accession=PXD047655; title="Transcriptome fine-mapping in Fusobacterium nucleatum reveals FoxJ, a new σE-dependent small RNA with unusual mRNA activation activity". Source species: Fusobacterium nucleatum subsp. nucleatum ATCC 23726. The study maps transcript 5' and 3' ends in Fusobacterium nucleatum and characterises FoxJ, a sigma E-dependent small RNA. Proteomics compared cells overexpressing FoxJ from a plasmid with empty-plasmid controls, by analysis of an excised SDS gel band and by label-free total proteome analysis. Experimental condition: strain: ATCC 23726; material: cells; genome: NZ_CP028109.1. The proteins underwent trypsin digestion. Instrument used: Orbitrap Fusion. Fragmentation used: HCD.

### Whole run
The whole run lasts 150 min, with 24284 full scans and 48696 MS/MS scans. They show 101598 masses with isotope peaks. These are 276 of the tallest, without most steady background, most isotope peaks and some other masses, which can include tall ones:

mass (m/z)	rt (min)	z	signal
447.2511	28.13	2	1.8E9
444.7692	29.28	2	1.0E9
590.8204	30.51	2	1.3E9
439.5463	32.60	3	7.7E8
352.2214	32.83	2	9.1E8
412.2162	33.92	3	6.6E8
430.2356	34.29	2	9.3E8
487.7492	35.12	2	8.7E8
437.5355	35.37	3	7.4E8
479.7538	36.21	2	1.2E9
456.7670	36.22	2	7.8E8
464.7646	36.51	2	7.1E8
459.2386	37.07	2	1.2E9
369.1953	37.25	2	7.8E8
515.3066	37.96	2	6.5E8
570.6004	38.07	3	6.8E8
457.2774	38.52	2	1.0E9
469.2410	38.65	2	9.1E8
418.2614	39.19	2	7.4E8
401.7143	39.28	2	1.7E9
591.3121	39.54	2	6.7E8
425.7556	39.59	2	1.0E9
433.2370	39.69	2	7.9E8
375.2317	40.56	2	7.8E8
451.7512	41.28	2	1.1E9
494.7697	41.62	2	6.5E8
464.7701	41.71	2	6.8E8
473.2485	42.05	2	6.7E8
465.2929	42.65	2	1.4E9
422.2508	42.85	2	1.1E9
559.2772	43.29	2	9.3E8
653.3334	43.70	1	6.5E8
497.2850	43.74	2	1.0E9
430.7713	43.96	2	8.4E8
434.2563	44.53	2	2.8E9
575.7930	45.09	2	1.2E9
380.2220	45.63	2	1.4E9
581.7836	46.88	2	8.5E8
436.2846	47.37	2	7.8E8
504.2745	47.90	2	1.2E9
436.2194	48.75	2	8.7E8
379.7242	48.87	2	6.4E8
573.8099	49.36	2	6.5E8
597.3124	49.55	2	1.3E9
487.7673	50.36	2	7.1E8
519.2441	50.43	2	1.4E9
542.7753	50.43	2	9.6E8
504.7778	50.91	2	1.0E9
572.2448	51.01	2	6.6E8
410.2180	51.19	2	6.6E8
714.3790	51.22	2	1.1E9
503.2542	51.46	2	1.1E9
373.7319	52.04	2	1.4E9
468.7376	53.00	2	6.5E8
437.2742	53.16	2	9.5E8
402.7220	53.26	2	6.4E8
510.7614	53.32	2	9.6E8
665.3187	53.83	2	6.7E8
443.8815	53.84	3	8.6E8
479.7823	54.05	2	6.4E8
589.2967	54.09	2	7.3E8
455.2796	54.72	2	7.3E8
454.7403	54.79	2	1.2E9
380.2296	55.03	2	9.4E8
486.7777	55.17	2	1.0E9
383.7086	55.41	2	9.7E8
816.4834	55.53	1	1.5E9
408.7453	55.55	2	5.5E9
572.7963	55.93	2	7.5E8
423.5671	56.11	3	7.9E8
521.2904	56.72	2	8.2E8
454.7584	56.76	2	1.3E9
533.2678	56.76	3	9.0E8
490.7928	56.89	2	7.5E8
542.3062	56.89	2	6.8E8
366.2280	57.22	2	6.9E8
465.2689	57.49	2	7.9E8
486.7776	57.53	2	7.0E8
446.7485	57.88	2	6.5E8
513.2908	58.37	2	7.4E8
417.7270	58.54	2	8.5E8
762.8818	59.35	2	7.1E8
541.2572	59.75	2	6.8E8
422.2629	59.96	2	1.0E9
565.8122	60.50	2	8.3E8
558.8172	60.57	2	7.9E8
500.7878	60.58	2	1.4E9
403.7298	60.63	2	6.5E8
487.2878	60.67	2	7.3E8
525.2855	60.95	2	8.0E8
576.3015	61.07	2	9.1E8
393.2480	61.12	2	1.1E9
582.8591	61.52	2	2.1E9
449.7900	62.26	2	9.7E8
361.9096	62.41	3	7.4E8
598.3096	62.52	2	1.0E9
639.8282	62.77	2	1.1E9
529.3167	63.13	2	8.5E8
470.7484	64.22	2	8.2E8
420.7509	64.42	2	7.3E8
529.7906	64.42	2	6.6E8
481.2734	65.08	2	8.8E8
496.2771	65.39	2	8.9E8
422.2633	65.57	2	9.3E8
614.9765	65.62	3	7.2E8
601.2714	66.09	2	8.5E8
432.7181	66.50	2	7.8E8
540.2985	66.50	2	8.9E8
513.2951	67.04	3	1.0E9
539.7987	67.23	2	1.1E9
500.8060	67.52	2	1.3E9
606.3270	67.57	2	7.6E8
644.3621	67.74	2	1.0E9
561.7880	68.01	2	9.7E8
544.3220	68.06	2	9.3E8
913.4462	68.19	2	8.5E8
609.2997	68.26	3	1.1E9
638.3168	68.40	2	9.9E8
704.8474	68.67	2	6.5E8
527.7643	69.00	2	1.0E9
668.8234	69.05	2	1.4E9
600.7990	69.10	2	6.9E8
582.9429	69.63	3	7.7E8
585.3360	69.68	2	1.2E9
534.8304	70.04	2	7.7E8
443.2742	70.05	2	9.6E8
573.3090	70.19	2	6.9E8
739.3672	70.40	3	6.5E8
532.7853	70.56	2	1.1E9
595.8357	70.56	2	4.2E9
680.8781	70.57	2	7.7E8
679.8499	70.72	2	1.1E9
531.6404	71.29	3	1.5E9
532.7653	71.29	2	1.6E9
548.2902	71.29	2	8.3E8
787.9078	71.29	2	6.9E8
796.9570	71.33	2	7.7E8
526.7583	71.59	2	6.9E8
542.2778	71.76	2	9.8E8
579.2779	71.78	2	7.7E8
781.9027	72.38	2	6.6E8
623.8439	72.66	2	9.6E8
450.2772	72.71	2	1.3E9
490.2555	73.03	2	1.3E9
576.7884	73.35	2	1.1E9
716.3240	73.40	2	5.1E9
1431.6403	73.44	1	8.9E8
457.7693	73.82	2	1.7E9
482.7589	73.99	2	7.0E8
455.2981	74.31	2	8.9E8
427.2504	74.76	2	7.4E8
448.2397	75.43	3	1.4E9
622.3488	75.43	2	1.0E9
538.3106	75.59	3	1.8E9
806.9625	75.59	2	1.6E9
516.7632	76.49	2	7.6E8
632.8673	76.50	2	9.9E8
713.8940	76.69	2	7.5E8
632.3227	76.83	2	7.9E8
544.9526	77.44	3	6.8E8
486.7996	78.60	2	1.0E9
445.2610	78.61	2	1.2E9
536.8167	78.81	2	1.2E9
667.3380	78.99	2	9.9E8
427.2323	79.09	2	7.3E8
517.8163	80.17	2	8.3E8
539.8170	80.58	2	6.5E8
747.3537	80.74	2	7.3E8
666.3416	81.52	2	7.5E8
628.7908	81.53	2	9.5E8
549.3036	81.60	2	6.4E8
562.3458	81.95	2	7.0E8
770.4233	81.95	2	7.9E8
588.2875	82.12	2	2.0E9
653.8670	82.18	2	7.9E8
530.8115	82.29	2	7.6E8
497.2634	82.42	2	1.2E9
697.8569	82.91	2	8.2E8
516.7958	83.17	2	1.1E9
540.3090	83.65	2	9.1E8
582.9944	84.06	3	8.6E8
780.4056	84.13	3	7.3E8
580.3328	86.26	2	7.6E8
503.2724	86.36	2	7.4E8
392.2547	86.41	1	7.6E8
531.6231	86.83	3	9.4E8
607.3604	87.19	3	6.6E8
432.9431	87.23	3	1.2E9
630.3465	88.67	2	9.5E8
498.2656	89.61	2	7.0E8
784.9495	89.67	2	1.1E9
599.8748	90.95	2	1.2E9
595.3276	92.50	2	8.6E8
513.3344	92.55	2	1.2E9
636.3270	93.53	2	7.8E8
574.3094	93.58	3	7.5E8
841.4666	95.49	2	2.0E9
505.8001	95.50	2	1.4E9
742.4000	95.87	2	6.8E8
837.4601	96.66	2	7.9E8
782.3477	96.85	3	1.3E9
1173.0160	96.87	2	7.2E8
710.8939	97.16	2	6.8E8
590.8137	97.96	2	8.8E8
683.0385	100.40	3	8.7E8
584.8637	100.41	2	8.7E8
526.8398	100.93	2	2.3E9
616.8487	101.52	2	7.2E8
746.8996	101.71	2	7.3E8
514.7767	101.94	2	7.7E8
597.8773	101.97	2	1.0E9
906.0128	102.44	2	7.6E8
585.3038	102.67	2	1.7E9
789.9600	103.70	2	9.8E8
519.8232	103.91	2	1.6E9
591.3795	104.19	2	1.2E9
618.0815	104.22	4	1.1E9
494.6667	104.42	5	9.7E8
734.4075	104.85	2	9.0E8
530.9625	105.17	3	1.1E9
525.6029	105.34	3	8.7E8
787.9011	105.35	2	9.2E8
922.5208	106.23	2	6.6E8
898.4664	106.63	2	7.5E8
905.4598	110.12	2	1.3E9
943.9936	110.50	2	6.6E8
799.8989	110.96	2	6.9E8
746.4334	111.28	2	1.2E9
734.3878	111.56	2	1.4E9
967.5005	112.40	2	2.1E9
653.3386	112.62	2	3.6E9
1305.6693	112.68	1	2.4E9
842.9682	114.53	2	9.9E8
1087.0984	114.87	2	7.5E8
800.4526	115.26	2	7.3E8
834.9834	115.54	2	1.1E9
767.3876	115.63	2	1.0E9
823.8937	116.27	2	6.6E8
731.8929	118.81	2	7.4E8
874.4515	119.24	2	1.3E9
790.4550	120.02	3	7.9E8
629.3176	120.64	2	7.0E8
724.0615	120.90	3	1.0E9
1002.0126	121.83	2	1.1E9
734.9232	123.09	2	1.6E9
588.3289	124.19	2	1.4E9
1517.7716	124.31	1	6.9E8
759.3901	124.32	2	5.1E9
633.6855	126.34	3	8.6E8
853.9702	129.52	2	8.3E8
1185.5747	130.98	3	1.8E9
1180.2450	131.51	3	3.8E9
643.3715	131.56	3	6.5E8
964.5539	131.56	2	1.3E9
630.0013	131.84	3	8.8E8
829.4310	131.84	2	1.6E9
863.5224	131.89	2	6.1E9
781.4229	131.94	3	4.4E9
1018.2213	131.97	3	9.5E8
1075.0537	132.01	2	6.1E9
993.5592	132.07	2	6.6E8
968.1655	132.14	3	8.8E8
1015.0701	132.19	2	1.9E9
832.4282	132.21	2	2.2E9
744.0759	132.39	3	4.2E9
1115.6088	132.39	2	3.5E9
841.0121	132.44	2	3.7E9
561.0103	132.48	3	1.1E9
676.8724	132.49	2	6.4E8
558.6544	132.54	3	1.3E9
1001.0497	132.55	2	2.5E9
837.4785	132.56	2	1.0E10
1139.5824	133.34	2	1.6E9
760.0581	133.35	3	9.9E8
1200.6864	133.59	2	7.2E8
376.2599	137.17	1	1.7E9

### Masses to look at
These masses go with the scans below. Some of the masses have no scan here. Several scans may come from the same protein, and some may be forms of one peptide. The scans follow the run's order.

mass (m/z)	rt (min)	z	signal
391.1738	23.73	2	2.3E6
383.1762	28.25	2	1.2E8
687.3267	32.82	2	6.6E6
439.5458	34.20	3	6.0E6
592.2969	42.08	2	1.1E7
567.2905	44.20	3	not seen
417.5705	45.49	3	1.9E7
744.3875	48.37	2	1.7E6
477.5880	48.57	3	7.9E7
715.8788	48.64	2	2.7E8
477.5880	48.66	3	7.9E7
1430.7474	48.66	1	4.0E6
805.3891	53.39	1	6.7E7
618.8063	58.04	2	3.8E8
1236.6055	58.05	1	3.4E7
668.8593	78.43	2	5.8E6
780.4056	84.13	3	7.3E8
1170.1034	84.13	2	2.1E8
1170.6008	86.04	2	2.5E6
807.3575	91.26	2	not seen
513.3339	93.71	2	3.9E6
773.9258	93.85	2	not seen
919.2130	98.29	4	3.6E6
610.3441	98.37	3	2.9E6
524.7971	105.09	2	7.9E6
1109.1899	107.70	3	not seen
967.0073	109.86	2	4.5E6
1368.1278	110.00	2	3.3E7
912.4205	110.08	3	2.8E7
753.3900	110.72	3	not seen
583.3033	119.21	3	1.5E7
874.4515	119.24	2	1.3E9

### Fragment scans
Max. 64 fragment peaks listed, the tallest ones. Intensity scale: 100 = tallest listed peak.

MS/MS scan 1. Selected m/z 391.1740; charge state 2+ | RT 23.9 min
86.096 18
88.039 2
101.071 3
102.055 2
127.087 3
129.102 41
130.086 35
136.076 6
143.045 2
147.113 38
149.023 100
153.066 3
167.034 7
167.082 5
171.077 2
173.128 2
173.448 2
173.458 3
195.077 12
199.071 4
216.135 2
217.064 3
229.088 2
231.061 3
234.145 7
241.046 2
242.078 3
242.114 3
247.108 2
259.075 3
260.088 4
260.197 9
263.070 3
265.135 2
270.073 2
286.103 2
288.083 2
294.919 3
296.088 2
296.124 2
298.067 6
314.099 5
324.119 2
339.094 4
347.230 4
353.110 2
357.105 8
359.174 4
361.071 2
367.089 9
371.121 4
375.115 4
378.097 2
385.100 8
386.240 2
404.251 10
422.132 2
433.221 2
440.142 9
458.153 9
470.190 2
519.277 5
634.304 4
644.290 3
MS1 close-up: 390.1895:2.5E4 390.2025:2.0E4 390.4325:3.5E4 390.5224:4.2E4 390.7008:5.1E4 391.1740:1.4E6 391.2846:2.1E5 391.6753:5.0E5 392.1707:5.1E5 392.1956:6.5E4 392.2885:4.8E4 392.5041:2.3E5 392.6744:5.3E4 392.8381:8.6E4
Sequence: M(+15.99)DDGSIK, about even; else M(+15.99)DDGSLK, about even
Peaks accounted for (best match): 129.102 (y1-H2O); 147.113 (y1); 130.086 (y1-NH3); 86.096 (imm L/I); 404.251 (y4); 260.197 (y2); 458.153 (b5-CH4SO); 314.099 (b3-CH4SO); 519.277 (y5); 634.304 (y6); 260.088 (int. DGS); 347.230 (y3); 199.071 (b2-CH4SO); 359.174 (precursor-CH4SO++); 375.115 (int. DDGS); 371.121 (b4-CH4SO); 263.070 (b2); 242.078 (int. DGS-H2O); 288.083 (int. DDG); 386.240 (y4-H2O); 88.039 (imm D); 378.097 (b3)

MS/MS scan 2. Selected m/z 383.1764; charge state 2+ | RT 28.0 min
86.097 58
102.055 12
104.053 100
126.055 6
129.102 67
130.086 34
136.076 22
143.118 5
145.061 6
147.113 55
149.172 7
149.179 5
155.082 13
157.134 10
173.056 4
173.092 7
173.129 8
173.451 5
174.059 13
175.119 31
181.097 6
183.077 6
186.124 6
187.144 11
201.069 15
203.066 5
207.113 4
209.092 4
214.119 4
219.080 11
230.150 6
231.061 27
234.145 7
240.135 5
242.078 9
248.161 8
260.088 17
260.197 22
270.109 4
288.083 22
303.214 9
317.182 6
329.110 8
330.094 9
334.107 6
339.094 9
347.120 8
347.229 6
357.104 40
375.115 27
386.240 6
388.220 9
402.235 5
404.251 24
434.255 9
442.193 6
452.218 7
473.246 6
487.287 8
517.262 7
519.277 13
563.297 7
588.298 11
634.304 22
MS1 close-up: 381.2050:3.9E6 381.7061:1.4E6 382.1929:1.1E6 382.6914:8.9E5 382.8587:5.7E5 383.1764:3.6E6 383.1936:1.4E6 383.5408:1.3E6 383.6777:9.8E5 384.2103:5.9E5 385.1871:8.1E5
Sequence: MDDGSIK, about even; else MDDGSLK, about even
Peaks accounted for (best match): 104.053 (imm M); 129.102 (y1-H2O); 86.097 (imm L/I); 147.113 (y1); 130.086 (y1-NH3); 375.115 (int. DDGS); 404.251 (y4); 260.197 (y2); 634.304 (y6); 288.083 (int. DDG); 260.088 (int. DGS); 519.277 (y5); 219.080 (a2); 242.078 (int. DGS-H2O); 386.240 (y4-H2O); 347.229 (y3); 334.107 (a3)

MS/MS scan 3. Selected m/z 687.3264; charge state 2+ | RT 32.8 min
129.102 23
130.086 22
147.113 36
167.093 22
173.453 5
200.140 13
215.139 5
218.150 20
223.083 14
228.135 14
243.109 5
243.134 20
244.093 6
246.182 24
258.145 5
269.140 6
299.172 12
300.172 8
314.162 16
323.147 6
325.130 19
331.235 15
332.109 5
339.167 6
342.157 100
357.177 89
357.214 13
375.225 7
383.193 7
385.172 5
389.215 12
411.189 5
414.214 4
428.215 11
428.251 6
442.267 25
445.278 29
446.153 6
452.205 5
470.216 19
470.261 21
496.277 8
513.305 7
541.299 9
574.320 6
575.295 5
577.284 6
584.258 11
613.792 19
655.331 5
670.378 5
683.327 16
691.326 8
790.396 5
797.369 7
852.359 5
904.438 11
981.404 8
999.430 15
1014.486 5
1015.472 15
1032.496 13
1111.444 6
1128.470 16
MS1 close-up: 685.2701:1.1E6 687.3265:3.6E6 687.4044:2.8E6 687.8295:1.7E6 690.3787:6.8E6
Sequence: FH(+57.02)QNVNSDEVK, more likely than not
Peaks accounted for: 342.157 (b2); 147.113 (y1); 246.182 (y2); 129.102 (y1-H2O); 130.086 (y1-NH3); 470.216 (b3); 613.792 (y10++); 683.327 (b5); 1128.470 (b9); 314.162 (a2); 1015.472 (y9-NH3); 999.430 (b8); 357.214 (y3-H2O); 1032.496 (y9); 584.258 (b4); 904.438 (y8); 691.326 (y6); 797.369 (b6); 375.225 (y3); 323.147 (int. H(+57.02)Q); 446.153 (int. NSDE); 577.284 (y5); 1111.444 (b9-NH3); 655.331 (a5); 1014.486 (y9-H2O); 243.109 (int. QN); 332.109 (int. SDE); 790.396 (y7); 452.205 (b3-H2O)

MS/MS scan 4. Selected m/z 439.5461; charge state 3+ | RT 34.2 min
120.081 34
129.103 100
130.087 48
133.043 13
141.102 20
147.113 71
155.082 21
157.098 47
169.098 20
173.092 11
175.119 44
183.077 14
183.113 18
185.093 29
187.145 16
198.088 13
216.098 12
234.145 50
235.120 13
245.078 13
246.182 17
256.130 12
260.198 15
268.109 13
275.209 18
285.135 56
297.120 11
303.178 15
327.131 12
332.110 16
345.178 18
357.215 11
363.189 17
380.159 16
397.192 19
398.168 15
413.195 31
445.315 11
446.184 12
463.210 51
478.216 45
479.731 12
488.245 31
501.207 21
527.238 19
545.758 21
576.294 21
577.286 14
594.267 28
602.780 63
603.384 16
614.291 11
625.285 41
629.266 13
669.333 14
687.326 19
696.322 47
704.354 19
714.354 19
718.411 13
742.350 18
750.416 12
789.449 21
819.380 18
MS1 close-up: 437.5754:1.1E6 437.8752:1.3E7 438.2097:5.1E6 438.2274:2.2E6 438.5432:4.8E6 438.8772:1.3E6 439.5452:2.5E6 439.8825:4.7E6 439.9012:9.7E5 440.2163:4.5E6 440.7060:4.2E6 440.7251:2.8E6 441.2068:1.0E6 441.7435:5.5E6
Sequence: FHQNVNSDEVK, almost certain
Peaks accounted for: 129.103 (y1-H2O); 147.113 (y1); 285.135 (b2); 130.087 (y1-NH3); 120.081 (imm F); 413.195 (b3); 527.238 (b4); 246.182 (y2); 577.286 (y5); 357.215 (y3-H2O)
Likely also present: LNDRDQLC(+57.02)QR [z=3] - 175.119 (y1); 303.178 (y2); 463.210 (y3); 576.294 (y4); 614.291 (b5); 704.354 (y5); 742.350 (b6); 819.380 (y6)

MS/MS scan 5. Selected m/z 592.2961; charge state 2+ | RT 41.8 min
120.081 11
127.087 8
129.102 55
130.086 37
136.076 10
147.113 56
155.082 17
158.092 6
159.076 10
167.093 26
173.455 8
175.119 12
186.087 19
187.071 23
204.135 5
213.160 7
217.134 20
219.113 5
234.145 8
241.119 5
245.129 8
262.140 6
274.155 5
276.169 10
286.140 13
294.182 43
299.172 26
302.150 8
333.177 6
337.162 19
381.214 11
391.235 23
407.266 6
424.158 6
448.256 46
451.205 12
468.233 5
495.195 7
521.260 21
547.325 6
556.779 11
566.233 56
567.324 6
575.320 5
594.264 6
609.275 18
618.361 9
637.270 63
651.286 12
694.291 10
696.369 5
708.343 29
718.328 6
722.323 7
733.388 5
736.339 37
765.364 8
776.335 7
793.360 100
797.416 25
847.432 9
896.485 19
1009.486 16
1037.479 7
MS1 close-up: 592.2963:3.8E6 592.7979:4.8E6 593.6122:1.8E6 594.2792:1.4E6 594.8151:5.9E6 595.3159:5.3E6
Sequence: AAH(+57.02)NDAVGPFK, highly likely
Peaks accounted for: 793.360 (b8); 637.270 (b6); 566.233 (b5); 147.113 (y1); 129.102 (y1-H2O); 448.256 (y4); 294.182 (y2); 736.339 (b7); 130.086 (y1-NH3); 708.343 (a7); 187.071 (int. DA); 391.235 (y3); 521.260 (y9++); 217.134 (int. PF-CO); 337.162 (b3); 609.275 (a6); 155.082 (int. GP); 1009.486 (a10); 286.140 (int. DAV); 451.205 (b4); 120.081 (imm F); 556.779 (y10++); 276.169 (y2-H2O); 159.076 (int. DA-CO); 618.361 (y6); 847.432 (y8); 765.364 (a8); 245.129 (int. PF); 127.087 (int. GP-CO); 302.150 (int. GPF); 776.335 (b8-NH3); 495.195 (int. AH(+57.02)ND); 1037.479 (b10); 718.328 (b7-H2O); 547.325 (y5); 424.158 (int. H(+57.02)ND); 733.388 (y7)

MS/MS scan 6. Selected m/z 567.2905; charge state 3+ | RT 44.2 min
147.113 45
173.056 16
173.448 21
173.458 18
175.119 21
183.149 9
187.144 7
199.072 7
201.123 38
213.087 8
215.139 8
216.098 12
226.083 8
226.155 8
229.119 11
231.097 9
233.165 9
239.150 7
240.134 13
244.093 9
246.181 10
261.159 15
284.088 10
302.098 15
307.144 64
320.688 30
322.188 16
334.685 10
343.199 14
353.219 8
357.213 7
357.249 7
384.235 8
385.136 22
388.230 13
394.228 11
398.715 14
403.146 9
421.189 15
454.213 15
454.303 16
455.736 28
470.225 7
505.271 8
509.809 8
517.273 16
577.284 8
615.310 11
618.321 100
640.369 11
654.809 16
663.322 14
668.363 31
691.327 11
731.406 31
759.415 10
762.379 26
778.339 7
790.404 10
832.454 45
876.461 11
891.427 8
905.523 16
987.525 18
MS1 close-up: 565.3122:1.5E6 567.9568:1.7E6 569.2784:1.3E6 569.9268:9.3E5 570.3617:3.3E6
Relative to scan 4, this peptide measures about 383.23 Da heavier. Shared peaks include scan 4's y1, y2 and y5. Moved by the same mass: that scan's b2 to 668.363 (b6 here).
Sequence: GGIRFHQNVNSDEVK, almost certain
Peaks accounted for: 147.113 (y1); 668.363 (b6); 455.736 (b8++); 654.809 (b12-NH3++); 398.715 (b7++); 663.322 (b12++); 640.369 (a6); 691.327 (y6); 246.181 (y2); 334.685 (b6++); 505.271 (b9++); 577.284 (y5); 384.235 (b4); 357.213 (y3-H2O)

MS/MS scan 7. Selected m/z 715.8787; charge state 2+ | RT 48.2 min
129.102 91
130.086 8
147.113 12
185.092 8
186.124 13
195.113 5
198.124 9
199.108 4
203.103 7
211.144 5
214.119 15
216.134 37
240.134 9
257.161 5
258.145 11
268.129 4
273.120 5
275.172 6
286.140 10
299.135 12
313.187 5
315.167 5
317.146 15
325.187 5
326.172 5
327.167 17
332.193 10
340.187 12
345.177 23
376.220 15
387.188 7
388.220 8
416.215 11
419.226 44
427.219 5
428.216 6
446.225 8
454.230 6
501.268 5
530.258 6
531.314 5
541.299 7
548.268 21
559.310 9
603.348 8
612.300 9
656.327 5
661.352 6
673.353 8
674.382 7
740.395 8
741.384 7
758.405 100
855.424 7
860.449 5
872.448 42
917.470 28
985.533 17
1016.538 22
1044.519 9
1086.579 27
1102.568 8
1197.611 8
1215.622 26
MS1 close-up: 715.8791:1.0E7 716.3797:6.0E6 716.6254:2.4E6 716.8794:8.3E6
Sequence: SKETLNPLESGQK, almost certain
Peaks accounted for: 758.405 (y7); 129.102 (y1-H2O); 419.226 (y4); 872.448 (y8); 216.134 (b2); 1086.579 (y10); 1215.622 (y11); 345.177 (b3); 548.268 (y5); 327.167 (b3-H2O); 985.533 (y9); 340.187 (int. PLE); 147.113 (y1); 258.145 (y2-NH3); 332.193 (y3); 559.310 (b5); 612.300 (int. PLESGQ); 198.124 (b2-H2O); 673.353 (b6); 740.395 (y7-H2O); 130.086 (y1-NH3); 446.225 (b4); 1197.611 (y11-H2O); 741.384 (y7-NH3); 855.424 (y8-NH3); 541.299 (b5-H2O); 387.188 (int. LESG); 661.352 (y6); 275.172 (y2); 530.258 (y5-H2O); 428.216 (b4-H2O); 454.230 (int. NPLE); 257.161 (y2-H2O); 211.144 (int. PL); 531.314 (a5); 315.167 (y3-NH3); 325.187 (int. LNP); 273.120 (int. SGQ); 427.219 (int. PLES); 656.327 (b6-NH3); 199.108 (b2-NH3)
Likely also present: TTNVVGGEAGGITQK [z=2] - 203.103 (b2); 317.146 (b3); 376.220 (y3); 416.215 (b4); 603.348 (y6); 674.382 (y7); 860.449 (y9); 917.470 (y10); 1016.538 (y11)

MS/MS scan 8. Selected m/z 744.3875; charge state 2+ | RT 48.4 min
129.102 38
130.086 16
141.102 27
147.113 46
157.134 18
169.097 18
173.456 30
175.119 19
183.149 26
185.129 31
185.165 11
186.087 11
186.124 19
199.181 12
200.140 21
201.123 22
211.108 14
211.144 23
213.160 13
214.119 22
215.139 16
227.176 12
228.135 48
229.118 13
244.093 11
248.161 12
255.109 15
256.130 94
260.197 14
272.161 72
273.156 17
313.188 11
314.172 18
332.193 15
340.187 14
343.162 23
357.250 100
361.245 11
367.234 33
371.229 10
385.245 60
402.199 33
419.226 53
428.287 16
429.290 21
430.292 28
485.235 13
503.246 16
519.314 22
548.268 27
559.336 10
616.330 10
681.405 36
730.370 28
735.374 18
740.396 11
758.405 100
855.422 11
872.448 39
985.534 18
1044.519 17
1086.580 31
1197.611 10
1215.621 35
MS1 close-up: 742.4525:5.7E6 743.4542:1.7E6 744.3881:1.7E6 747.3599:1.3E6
Sequence: SK(+57.02)ETLNPLESGQK, about even; else (+57.02)-SKETLNPLESGQK, less likely
Peaks accounted for (best match): 758.405 (y7); 256.130 (b2-NH3); 419.226 (y4); 147.113 (y1); 872.448 (y8); 129.102 (y1-H2O); 1215.621 (y11); 402.199 (b3); 1086.580 (y10); 730.370 (b6); 548.268 (y5); 985.534 (y9); 273.156 (b2); 130.086 (y1-NH3); 503.246 (b4); 332.193 (y3); 340.187 (int. PLE); 485.235 (b4-H2O); 855.422 (y8-NH3); 740.396 (y7-H2O); 1197.611 (y11-H2O); 616.330 (b5)

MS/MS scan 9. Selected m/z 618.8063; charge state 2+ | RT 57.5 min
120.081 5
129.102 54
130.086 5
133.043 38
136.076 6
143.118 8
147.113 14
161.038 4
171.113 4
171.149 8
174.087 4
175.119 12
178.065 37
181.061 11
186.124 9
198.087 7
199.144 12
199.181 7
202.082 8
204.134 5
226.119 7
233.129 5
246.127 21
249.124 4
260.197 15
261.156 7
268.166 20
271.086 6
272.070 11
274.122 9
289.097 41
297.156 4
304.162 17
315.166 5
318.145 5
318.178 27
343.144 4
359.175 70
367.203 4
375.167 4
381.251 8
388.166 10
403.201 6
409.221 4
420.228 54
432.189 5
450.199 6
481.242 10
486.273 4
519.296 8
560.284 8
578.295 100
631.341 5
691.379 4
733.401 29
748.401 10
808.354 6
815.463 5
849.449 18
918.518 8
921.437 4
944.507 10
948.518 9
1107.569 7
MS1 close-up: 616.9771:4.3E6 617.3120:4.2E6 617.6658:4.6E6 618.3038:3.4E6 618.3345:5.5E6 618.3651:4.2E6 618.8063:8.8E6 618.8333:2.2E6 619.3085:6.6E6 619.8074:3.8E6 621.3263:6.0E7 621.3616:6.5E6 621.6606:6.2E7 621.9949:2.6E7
Sequence: C(+57.02)QVTGIPYGGGK, almost certain
Peaks accounted for: 578.295 (y6); 129.102 (y1-H2O); 289.097 (b2); 133.043 (a1); 318.178 (y4); 268.166 (int. GIP); 849.449 (y9); 147.113 (y1); 272.070 (b2-NH3); 748.401 (y8); 481.242 (y5); 388.166 (b3); 948.518 (y10); 186.124 (y2-H2O); 261.156 (y3); 271.086 (b2-H2O); 136.076 (imm Y); 318.145 (int. PYG); 130.086 (y1-NH3); 432.189 (int. PYGGG); 204.134 (y2); 691.379 (y7); 375.167 (int. PYGG)

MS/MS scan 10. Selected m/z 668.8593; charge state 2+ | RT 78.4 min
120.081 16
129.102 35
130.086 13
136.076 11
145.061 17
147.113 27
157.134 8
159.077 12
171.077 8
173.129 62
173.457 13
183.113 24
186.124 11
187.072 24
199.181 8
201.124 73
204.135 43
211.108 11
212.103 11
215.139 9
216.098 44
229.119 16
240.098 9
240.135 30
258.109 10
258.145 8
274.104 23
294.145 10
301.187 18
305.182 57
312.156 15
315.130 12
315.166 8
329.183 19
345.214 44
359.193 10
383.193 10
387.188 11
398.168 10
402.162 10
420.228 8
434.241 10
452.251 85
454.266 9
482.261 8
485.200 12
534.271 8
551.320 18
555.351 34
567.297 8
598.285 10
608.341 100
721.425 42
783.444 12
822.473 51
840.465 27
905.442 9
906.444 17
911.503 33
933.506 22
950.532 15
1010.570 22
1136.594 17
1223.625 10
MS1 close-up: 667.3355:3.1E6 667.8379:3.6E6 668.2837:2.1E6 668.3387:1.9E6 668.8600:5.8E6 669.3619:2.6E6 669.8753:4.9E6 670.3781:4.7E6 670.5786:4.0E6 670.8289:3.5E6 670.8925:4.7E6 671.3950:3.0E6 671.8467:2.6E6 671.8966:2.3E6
Sequence: LSGEQTIGVFTGK, almost certain
Peaks accounted for: 608.341 (y6); 452.251 (y4); 201.124 (b2); 173.129 (a2); 305.182 (y3); 822.473 (y8); 204.135 (y2); 721.425 (y7); 129.102 (y1-H2O); 240.135 (b3-H2O); 147.113 (y1); 183.113 (b2-H2O); 187.072 (int. GE); 274.104 (int. SGE); 933.506 (y9-NH3); 551.320 (y5); 145.061 (int. SG); 1136.594 (y11); 120.081 (imm F); 950.532 (y9); 130.086 (y1-NH3); 159.077 (int. TG); 315.130 (int. GEQ); 387.188 (b4); 186.124 (y2-H2O); 1223.625 (y12); 598.285 (b6-H2O); 434.241 (y4-H2O); 258.109 (int. EQ); 402.162 (int. SGEQ); 359.193 (a4); 240.098 (int. EQ-H2O); 215.139 (int. TI); 258.145 (b3)

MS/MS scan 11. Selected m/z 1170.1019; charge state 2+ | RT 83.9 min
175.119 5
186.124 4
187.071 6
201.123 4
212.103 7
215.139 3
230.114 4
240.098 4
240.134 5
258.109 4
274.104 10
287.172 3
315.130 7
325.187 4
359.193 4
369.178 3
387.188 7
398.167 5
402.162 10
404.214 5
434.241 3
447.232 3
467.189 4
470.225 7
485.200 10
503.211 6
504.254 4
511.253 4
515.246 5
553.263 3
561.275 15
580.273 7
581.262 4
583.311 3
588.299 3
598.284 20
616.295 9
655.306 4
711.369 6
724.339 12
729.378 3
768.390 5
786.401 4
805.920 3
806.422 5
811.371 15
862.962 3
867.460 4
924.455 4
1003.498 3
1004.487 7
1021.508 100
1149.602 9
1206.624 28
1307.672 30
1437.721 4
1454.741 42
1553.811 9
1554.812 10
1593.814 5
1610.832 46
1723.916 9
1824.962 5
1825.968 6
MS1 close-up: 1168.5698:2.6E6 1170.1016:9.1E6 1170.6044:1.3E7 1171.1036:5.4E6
Against scan 10, this peptide measures about 1002.49 Da heavier. Shared peaks include that scan's b2 and b4. Moved by the same mass: that scan's y1 to 1149.602 (y11 here), y2 to 1206.624 (y12 here), y3 to 1307.672 (y13 here), y4 to 1454.741 (y14 here), y5 to 1553.811 (y15 here).
Sequence: LSGEQTIGVFTGKPLSYGGSQGR, almost certain
Peaks accounted for: 1021.508 (y10); 1610.832 (y16); 1454.741 (y14); 1307.672 (y13); 1206.624 (y12); 598.284 (b6-H2O); 811.371 (y8); 561.275 (y6); 724.339 (y7); 274.104 (int. SGE); 402.162 (int. SGEQ); 1554.812 (y15 isotope); 616.295 (b6); 1553.811 (y15); 1149.602 (y11); 1723.916 (y17); 1004.487 (y10-NH3); 315.130 (int. GEQ); 387.188 (b4); 212.103 (int. QT-H2O); 187.071 (int. GE); 711.369 (b7-H2O); 1825.968 (y18 isotope); 175.119 (y1); 515.246 (b5); 768.390 (b8-H2O); 1824.962 (y18); 240.134 (b3-H2O); 806.422 (y16++ isotope); 1593.814 (y16-NH3); 924.455 (y9); 1437.721 (y14-NH3); 504.254 (y5); 201.123 (b2); 186.124 (int. GK); 867.460 (b9-H2O); 258.109 (int. EQ); 359.193 (a4); 240.098 (int. EQ-H2O); 786.401 (b8); 230.114 (int. QT); 215.139 (int. TI); 434.241 (int. FTGK); 1003.498 (y10-H2O); 588.299 (a6); 287.172 (int. TGK); 805.920 (y16++); 729.378 (b7); 447.232 (y4); 369.178 (b4-H2O)

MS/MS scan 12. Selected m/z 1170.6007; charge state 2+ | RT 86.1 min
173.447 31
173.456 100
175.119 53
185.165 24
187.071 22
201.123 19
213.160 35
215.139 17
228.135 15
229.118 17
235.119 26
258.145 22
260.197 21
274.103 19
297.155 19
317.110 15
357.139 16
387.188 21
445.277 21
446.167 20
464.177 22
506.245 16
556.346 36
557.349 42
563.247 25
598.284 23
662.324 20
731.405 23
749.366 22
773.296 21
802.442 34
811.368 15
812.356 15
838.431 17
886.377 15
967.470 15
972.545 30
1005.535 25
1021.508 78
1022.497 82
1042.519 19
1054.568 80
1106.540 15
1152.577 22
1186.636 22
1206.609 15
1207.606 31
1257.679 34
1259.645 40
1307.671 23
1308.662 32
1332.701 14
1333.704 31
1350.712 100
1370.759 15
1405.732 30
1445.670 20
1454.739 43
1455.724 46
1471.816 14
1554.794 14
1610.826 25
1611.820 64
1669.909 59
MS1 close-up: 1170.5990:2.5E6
Against scan 11, this peptide measures about 1.00 Da heavier. Shared peaks include that scan's b2, b4 and y1. Moved by the same mass: that scan's y8 to 812.356, y10 to 1022.497, y12 to 1207.606, y13 to 1308.662, y14 to 1455.724.
Sequence: LSGEQTIGVFTGKPLSYGGSQ(+0.98)GR, more likely than not; else LSGEQTIGVFTGKPLSYGGSQGR isolated at M+1, less likely
Peaks accounted for (best match): 1022.497 (y10); 1611.820 (y16); 175.119 (y1); 1455.724 (y14); 1308.662 (y13); 1207.606 (y12); 598.284 (b6-H2O); 258.145 (b3); 387.188 (b4); 201.123 (b2); 274.103 (int. SGE); 812.356 (y8); 1554.794 (y15)

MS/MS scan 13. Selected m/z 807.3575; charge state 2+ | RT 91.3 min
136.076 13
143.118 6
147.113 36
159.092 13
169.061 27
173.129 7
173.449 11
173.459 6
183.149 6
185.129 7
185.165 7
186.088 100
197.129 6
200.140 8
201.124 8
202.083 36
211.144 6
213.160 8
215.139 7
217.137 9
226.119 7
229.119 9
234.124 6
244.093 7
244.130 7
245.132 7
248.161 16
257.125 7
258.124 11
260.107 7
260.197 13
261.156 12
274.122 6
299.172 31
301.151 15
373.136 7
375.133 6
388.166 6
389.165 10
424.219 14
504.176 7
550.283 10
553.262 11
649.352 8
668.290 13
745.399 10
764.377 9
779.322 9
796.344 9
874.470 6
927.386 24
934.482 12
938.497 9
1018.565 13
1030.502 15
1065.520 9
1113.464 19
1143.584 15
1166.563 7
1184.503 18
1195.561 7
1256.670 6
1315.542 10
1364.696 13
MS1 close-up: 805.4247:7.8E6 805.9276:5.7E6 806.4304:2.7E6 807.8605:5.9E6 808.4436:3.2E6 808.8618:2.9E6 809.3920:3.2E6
Sequence: GQIMAWMQDEYNK, almost certain
Peaks accounted for: 186.088 (b2); 147.113 (y1); 299.172 (b3); 169.061 (b2-NH3); 927.386 (y7); 1113.464 (y8); 1184.503 (y9); 424.219 (y3); 159.092 (imm W); 136.076 (imm Y); 668.290 (y5); 261.156 (y2); 258.124 (int. AW); 553.262 (y4); 1315.542 (y10); 389.165 (int. MAW); 779.322 (y6-NH3); 796.344 (y6); 217.137 (int. IM-CO); 245.132 (int. IM); 244.130 (y2-NH3); 244.093 (int. QD); 504.176 (int. MQDE); 373.136 (int. QDE); 260.107 (int. MQ); 375.133 (int. MQD)

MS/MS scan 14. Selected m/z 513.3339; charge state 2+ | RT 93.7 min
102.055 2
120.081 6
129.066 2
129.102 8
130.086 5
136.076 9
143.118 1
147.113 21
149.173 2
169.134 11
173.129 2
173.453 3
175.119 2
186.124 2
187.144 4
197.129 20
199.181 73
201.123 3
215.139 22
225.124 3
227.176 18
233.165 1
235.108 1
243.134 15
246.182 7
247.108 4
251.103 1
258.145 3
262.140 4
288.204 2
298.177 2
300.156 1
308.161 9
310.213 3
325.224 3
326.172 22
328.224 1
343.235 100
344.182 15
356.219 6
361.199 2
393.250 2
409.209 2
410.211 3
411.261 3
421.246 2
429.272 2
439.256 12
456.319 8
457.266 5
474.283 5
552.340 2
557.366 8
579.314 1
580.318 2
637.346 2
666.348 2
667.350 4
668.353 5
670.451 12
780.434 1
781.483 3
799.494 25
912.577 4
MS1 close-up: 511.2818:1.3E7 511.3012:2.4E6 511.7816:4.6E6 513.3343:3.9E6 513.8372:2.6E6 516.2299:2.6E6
Sequence: IIEITIPVK, almost certain
Peaks accounted for: 343.235 (y3); 199.181 (a2); 799.494 (y7); 326.172 (int. EIT-H2O); 215.139 (int. IT); 147.113 (y1); 197.129 (int. PV); 227.176 (b2); 243.134 (int. IE); 344.182 (int. EIT); 670.451 (y6); 169.134 (int. PV-CO); 456.319 (y4); 129.102 (y1-H2O); 557.366 (y5); 246.182 (y2); 356.219 (b3); 130.086 (y1-NH3); 457.266 (int. IEIT); 912.577 (y8); 187.144 (int. IT-CO); 225.124 (int. IE-H2O); 411.261 (int. TIPV); 310.213 (int. IPV); 325.224 (y3-H2O); 781.483 (y7-H2O); 552.340 (b5-H2O); 102.055 (imm E); 328.224 (a3)

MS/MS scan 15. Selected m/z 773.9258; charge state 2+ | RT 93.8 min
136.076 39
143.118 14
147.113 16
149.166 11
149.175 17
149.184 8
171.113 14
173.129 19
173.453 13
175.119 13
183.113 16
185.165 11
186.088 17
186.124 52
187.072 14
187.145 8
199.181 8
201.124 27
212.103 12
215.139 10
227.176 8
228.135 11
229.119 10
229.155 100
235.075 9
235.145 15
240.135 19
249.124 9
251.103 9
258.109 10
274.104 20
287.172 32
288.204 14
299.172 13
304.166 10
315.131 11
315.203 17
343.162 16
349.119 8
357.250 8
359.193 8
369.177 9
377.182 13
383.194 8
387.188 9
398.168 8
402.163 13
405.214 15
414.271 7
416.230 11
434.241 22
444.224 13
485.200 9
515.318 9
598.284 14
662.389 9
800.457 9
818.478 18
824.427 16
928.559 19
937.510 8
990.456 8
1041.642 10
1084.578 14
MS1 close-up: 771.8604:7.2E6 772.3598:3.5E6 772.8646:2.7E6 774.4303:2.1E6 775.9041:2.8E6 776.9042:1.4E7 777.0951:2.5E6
Compared with scan 10, the neutral mass is about 210.13 Da heavier. Recurring here: that scan's b2 and b4. Moved by the same mass: that scan's y1 to 357.250 (y3 here), y2 to 414.271 (y4 here), y3 to 515.318 (y5 here), y4 to 662.389 (y6 here), y6 to 818.478 (y8 here).
Sequence: LSGEQTIGVFTGKPL, almost certain
Peaks accounted for: 229.155 (y2); 287.172 (int. TGK); 201.124 (b2); 434.241 (int. FTGK); 274.104 (int. SGE); 173.129 (a2); 240.135 (b3-H2O); 818.478 (y8); 183.113 (b2-H2O); 405.214 (int. GVFT); 598.284 (b6-H2O); 402.163 (int. SGEQ); 315.131 (int. GEQ); 304.166 (int. GVF); 387.188 (b4); 662.389 (y6); 515.318 (y5); 369.177 (b4-H2O); 359.193 (a4); 357.250 (y3); 414.271 (y4)

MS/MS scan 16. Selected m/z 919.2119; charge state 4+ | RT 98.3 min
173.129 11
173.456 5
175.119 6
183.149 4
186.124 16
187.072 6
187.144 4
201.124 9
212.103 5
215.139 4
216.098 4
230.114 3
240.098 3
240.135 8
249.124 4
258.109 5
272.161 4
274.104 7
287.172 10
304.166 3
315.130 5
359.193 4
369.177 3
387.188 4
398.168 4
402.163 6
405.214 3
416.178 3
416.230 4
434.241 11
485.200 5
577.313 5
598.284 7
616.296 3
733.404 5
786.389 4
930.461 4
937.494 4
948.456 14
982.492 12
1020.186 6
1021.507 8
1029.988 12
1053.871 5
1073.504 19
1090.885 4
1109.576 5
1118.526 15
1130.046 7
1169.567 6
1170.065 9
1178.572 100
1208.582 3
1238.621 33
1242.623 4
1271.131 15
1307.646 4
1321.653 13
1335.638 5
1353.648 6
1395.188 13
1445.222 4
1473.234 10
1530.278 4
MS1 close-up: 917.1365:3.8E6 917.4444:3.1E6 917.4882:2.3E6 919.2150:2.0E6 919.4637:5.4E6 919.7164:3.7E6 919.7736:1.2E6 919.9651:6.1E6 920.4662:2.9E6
Relative to scan 11, the neutral mass is about 1334.63 Da heavier. Recurring here: scan 11's b2, b4, b6 and y1. Shifted by that mass, divided by the ion's charge: that scan's y16++ to 1473.234 (y29++ here).
Sequence: LSGEQTIGVFTGKPLSYGGSQGRN(+0.98)EATGFGVAVTMR, highly likely
Peaks accounted for: 1178.572 (y23++); 1238.621 (y12); 1073.504 (y21++); 186.124 (int. GK); 1271.131 (y25++); 948.456 (y19++); 1395.188 (y27++); 1321.653 (y26++); 982.492 (y29+++); 1029.988 (y20++); 434.241 (int. FTGK); 173.129 (a2); 287.172 (int. TGK); 1473.234 (y29++); 201.124 (b2); 1170.065 (y23-NH3++); 240.135 (b3-H2O); 1021.507 (y10-NH3); 274.104 (int. SGE); 1130.046 (y22++); 598.284 (b6-H2O); 175.119 (y1); 1353.648 (y13); 402.163 (int. SGEQ); 1020.186 (y30+++); 1169.567 (y23-H2O++); 187.072 (int. GE); 212.103 (int. QT-H2O); 733.404 (y7); 315.130 (int. GEQ); 1109.576 (y11); 1053.871 (y31+++); 1335.638 (y13-H2O); 577.313 (y5); 258.109 (int. EQ); 216.098 (int. SQ); 215.139 (int. TI); 387.188 (b4); 272.161 (int. TIG); 930.461 (y27+++); 1242.623 (y24++); 359.193 (a4); 187.144 (int. TI-CO); 249.124 (int. FT); 937.494 (y9); 405.214 (int. GVFT); 230.114 (int. QT); 304.166 (int. GVF); 416.178 (int. GEQT); 240.098 (int. EQ-H2O); 616.296 (b6); 369.177 (b4-H2O)

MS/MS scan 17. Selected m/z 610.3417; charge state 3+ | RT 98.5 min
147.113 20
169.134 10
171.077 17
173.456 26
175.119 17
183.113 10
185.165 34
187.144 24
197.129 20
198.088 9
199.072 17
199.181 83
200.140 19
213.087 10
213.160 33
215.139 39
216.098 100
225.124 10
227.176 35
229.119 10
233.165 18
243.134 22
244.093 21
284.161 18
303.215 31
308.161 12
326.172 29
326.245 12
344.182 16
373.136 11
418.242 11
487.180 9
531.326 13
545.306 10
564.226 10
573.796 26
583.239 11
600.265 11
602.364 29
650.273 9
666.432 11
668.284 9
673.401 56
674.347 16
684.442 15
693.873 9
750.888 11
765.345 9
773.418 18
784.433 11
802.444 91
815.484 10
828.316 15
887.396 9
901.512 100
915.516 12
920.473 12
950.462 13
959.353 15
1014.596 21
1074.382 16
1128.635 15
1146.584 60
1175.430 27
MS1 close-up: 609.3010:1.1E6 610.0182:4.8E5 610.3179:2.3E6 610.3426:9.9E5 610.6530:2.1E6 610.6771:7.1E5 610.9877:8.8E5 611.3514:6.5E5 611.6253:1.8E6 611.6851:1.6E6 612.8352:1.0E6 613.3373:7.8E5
Sequence: IIEITIPVK(+57.02)MDDGSIK, less likely; else IIEITIPVK(+57.02)MDDGSLK, less likely
Peaks accounted for (best match): 199.181 (a2); 1146.584 (y10); 227.176 (b2); 573.796 (y10++); 147.113 (y1); 950.462 (y8); 765.345 (y7)

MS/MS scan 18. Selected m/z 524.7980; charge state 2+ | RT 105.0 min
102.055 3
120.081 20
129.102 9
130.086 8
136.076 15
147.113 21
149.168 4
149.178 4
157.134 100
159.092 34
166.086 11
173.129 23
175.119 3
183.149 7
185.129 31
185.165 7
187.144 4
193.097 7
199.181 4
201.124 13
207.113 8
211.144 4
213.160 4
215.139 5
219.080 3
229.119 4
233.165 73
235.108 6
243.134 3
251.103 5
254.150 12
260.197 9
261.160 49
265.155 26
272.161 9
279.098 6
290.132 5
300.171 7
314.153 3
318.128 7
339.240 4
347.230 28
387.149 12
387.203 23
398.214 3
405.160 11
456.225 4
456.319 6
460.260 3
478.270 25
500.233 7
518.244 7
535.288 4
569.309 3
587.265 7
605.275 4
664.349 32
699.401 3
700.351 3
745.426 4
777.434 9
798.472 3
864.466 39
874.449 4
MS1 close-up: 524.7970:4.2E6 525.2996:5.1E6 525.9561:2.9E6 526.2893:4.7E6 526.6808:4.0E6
Sequence: ALSLWMSIK, about even; else ALSIWMSIK, about even
Peaks accounted for (best match): 157.134 (a2); 864.466 (y7); 159.092 (imm W); 664.349 (y5); 185.129 (b2); 347.230 (y3); 478.270 (y4); 173.129 (int. LS-CO); 387.203 (int. SLW); 147.113 (y1); 201.124 (int. LS); 387.149 (int. WMS-H2O); 254.150 (b3-H2O); 405.160 (int. WMS); 260.197 (y2); 272.161 (b3); 129.102 (y1-H2O); 777.434 (y6); 130.086 (y1-NH3); 300.171 (int. LW); 318.128 (int. WM); 518.244 (int. SLWM); 290.132 (int. WM-CO); 219.080 (int. MS); 460.260 (y4-H2O)

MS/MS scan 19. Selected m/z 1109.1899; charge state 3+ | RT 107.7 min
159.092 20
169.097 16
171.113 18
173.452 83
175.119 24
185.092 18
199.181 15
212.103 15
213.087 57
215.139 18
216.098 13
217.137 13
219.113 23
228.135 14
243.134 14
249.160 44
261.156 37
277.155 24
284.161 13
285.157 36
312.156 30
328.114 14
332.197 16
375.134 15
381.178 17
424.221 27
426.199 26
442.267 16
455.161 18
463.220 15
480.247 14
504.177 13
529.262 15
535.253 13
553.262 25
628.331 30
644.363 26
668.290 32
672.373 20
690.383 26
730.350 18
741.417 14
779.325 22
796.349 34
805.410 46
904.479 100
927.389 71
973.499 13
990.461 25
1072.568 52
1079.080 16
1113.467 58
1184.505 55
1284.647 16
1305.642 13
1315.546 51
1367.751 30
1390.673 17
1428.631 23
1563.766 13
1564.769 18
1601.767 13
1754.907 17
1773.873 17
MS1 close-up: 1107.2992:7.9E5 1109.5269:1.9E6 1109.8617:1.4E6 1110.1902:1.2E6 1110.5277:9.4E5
Relative to scan 13, this peptide measures about 1711.85 Da heavier. The peaks in common include scan 13's y3, y4, y5, y6, y7, y8, y9 and y10.
Sequence: YLGEKVDVPAPDVNTNGQIMAWMQDEYNK, almost certain
Peaks accounted for: 904.479 (b8); 927.389 (y7); 1113.467 (y8); 213.087 (int. PD); 1184.505 (y9); 1072.568 (b10); 1315.546 (y10); 805.410 (b7); 249.160 (a2); 261.156 (y2); 796.349 (y6); 668.290 (y5); 312.156 (int. DVP); 424.221 (y3); 690.383 (b6); 426.199 (int. PDVN); 553.262 (y4); 277.155 (b2); 1428.631 (y11); 779.325 (y6-NH3); 159.092 (imm W); 672.373 (b6-H2O); 185.092 (int. PD-CO); 171.113 (int. LG); 381.178 (int. PAPD); 169.097 (int. PA); 442.267 (int. KVDV); 1284.647 (b12); 463.220 (b4); 375.134 (int. MQD); 480.247 (int. PAPDV); 504.177 (int. MQDE); 216.098 (int. NT); 535.253 (y4-H2O)

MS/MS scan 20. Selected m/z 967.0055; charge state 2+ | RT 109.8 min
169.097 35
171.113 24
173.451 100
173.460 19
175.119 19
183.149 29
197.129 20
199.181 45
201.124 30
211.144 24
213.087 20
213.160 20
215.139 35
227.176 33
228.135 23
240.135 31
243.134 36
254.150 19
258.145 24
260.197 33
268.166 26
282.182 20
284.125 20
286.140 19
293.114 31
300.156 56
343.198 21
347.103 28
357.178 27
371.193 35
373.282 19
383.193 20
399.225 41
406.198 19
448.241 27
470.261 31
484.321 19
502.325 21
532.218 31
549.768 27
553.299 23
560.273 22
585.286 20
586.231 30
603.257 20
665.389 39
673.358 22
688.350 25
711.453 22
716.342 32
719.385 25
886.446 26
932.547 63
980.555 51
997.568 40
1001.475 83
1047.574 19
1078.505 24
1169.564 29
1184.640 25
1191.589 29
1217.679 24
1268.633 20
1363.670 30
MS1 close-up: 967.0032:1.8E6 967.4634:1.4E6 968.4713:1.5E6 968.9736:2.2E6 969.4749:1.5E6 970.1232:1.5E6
Sequence: K(+57.02)AC(+57.02)DALGLDPAVYELLK, more likely than not
Peaks accounted for: 1001.475 (b9); 932.547 (y8); 300.156 (int. DAL); 399.225 (int. LGLD); 665.389 (y5); 260.197 (y2); 716.342 (b6); 240.135 (b2-NH3); 532.218 (b4); 586.231 (b5-NH3); 1169.564 (b11); 347.103 (int. AC(+57.02)D); 549.768 (b10++); 357.178 (int. DALG); 268.166 (int. PAV); 886.446 (b8); 688.350 (a6); 1217.679 (y11); 560.273 (int. PAVYE); 673.358 (int. PAVYEL); 502.325 (y4); 1268.633 (b12); 603.257 (b5); 585.286 (b11++); 383.193 (int. GLDP); 284.125 (int. DPA); 373.282 (y3); 1047.574 (y9); 286.140 (int. GLD); 406.198 (int. YEL)

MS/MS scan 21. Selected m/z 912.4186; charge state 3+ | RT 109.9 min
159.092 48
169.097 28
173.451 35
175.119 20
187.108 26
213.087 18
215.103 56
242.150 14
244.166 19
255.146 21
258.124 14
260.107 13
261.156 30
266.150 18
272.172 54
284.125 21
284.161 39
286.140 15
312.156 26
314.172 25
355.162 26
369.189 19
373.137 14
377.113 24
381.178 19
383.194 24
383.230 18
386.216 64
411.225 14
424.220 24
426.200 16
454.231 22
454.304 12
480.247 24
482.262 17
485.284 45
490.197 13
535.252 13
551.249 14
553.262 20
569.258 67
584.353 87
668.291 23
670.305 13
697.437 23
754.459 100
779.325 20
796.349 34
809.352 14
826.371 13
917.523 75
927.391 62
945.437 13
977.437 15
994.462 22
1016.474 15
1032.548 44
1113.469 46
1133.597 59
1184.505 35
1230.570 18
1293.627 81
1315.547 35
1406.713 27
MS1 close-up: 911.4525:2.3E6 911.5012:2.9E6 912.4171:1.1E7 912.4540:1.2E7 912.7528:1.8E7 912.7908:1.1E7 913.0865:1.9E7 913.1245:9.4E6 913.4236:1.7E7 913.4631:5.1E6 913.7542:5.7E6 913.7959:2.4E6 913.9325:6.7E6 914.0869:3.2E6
Compared with scan 19, the neutral mass is about 590.31 Da lighter. The peaks in common include scan 19's y3, y4, y5, y6, y7, y8, y9 and y10. Shifted by that mass: scan 19's b7 to 215.103 (b2 here), b8 to 314.172 (b3 here), b10 to 482.262 (b5 here).
Sequence: VDVPAPDVNTNGQIMAWMQDEYNK, almost certain
Peaks accounted for: 927.391 (y7); 215.103 (b2); 159.092 (imm W); 1113.469 (y8); 1184.505 (y9); 1315.547 (y10); 796.349 (y6); 261.156 (y2); 187.108 (a2); 312.156 (int. DVP); 314.172 (b3); 424.220 (y3); 480.247 (int. PAPDV); 383.194 (int. DVPA); 668.291 (y5); 284.125 (int. APD); 779.325 (y6-NH3); 553.262 (y4); 381.178 (int. PAPD); 383.230 (a4); 266.150 (int. PAP); 482.262 (b5); 426.200 (int. PDVN); 411.225 (b4); 373.137 (int. QDE); 535.252 (y4-H2O)
Likely also present: VTTVC(+57.02)TPGEAVDVIC(+57.02)TDYGIVVNPR [z=3] - 175.119 (y1); 272.172 (y2); 386.216 (y3); 485.284 (y4); 584.353 (y5); 697.437 (y6); 754.459 (y7); 917.523 (y8); 945.437 (b9); 1016.474 (b10); 1032.548 (y9); 1133.597 (y10); 1230.570 (b12); 1293.627 (y11); 1406.713 (y12)

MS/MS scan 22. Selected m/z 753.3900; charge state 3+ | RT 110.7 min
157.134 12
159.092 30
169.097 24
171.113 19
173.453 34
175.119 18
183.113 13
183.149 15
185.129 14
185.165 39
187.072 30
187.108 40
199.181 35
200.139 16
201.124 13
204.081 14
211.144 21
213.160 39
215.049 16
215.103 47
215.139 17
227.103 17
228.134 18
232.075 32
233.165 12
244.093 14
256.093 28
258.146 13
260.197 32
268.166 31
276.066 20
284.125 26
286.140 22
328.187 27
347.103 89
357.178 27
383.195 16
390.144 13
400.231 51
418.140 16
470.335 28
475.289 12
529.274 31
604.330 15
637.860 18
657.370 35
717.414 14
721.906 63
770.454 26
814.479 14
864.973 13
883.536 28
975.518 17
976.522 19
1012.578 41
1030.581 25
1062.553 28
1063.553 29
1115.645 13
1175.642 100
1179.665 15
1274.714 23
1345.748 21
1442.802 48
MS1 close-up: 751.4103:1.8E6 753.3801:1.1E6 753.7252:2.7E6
Sequence: AC(+57.02)DALGLDPAVYELLKEPQR, almost certain
Peaks accounted for: 1175.642 (y9); 347.103 (b3); 721.906 (y12++); 400.231 (y3); 1442.802 (y12); 1012.578 (y8); 657.370 (y5); 232.075 (b2); 529.274 (y4); 268.166 (int. PAV); 883.536 (y7); 357.178 (int. DALG); 770.454 (y6); 284.125 (int. DPA); 1274.714 (y10); 286.140 (int. GLD); 1345.748 (y11); 175.119 (y1); 637.860 (y10++); 418.140 (b4); 383.195 (int. GLDP); 204.081 (a2); 390.144 (a4)

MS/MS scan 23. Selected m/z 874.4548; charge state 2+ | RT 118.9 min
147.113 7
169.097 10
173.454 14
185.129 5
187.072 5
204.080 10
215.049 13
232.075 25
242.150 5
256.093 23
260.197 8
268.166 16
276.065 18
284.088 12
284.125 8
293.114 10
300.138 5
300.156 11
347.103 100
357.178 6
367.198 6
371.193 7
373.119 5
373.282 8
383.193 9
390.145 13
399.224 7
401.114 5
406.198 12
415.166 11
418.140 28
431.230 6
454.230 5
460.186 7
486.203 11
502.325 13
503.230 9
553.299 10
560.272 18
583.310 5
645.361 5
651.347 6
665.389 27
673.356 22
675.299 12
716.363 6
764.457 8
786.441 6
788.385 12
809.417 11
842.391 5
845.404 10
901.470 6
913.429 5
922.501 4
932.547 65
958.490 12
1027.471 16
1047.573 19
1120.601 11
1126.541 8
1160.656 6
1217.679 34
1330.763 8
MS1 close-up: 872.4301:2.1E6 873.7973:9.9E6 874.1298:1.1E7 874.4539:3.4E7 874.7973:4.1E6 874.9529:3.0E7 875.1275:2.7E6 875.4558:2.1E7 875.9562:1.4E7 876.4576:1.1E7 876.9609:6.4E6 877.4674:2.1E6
Against scan 22, this peptide measures about 510.25 Da lighter. Shared peaks include that scan's b2, b3 and b4. Moved by the same mass: scan 22's y5 to 147.113 (y1 here), y6 to 260.197 (y2 here), y7 to 373.282 (y3 here), y8 to 502.325 (y4 here), y9 to 665.389 (y5 here).
Sequence: AC(+57.02)DALGLDPAVYELLK, almost certain
Peaks accounted for: 347.103 (b3); 932.547 (y8); 1217.679 (y11); 418.140 (b4); 665.389 (y5); 232.075 (b2); 673.356 (int. PAVYEL); 1047.573 (y9); 276.065 (int. C(+57.02)D); 560.272 (int. PAVYE); 268.166 (int. PAV); 502.325 (y4); 390.145 (a4); 406.198 (int. YEL); 300.156 (int. DAL); 169.097 (int. PA); 204.080 (a2); 293.114 (int. YE); 383.193 (int. GLDP); 1330.763 (y12); 284.125 (int. DPA); 764.457 (y6); 373.282 (y3); 260.197 (y2); 147.113 (y1); 460.186 (int. C(+57.02)DAL); 399.224 (int. LGLD); 431.230 (int. PAVY); 357.178 (int. DALG); 1160.656 (y10); 187.072 (int. DA); 185.129 (int. AL); 242.150 (int. ALG)

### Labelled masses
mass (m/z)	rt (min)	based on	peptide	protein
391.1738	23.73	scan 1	M(+15.99)DDGSIK (I or L uncertain)	gluD
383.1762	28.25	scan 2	MDDGSIK (I or L uncertain)	gluD
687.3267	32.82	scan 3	FH(+57.02)QNVNSDEVK (uncertain)	gluD, if the peptide is right
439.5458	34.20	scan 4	FHQNVNSDEVK	gluD
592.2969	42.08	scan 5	AAH(+57.02)NDAVGPFK	gluD
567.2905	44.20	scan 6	GGIRFHQNVNSDEVK	gluD
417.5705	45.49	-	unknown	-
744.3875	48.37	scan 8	SK(+57.02)ETLNPLESGQK (only a guess)	gluD, if the peptide is right
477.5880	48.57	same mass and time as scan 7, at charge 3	SKETLNPLESGQK	gluD
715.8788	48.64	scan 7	SKETLNPLESGQK	gluD
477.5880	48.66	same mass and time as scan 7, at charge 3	SKETLNPLESGQK	gluD
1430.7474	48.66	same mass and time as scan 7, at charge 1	SKETLNPLESGQK	gluD
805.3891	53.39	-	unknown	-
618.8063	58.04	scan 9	C(+57.02)QVTGIPYGGGK	gluD
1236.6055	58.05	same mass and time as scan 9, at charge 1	C(+57.02)QVTGIPYGGGK	gluD
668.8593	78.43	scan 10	LSGEQTIGVFTGK	gluD
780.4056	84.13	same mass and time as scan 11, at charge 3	LSGEQTIGVFTGKPLSYGGSQGR	gluD
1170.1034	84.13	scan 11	LSGEQTIGVFTGKPLSYGGSQGR	gluD
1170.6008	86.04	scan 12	LSGEQTIGVFTGKPLSYGGSQ(+0.98)GR (uncertain)	gluD, if the peptide is right
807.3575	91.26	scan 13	GQIMAWMQDEYNK	gluD
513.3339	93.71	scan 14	IIEITIPVK	gluD
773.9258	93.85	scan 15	LSGEQTIGVFTGKPL	gluD
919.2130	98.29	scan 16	LSGEQTIGVFTGKPLSYGGSQGRN(+0.98)EATGFGVAVTMR	gluD
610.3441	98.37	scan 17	IIEITIPVK(+57.02)MDDGSIK (only a guess)	gluD, if the peptide is right
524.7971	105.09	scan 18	ALSLWMSIK (I or L uncertain)	gluD
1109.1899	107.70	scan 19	YLGEKVDVPAPDVNTNGQIMAWMQDEYNK	gluD
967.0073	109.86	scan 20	K(+57.02)AC(+57.02)DALGLDPAVYELLK (uncertain)	gluD, if the peptide is right
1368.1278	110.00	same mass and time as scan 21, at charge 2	VDVPAPDVNTNGQIMAWMQDEYNK	gluD
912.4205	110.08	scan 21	VDVPAPDVNTNGQIMAWMQDEYNK	gluD
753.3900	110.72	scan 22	AC(+57.02)DALGLDPAVYELLKEPQR	gluD
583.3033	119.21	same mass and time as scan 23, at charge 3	AC(+57.02)DALGLDPAVYELLK	gluD
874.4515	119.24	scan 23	AC(+57.02)DALGLDPAVYELLK	gluD

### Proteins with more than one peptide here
- Scans 1, 2, 4, 5, 6, 7, 9, 10, 11, 13, 14, 15, 16, 18, 19, 21, 22 and 23: 17 peptides of Glutamate dehydrogenase (gluD, D5RE87). These scans cover residues 2-14, 19-54, 61-107 and 136-200 of its 425 residues. Scans 3, 8, 12, 17 and 20 may belong here too.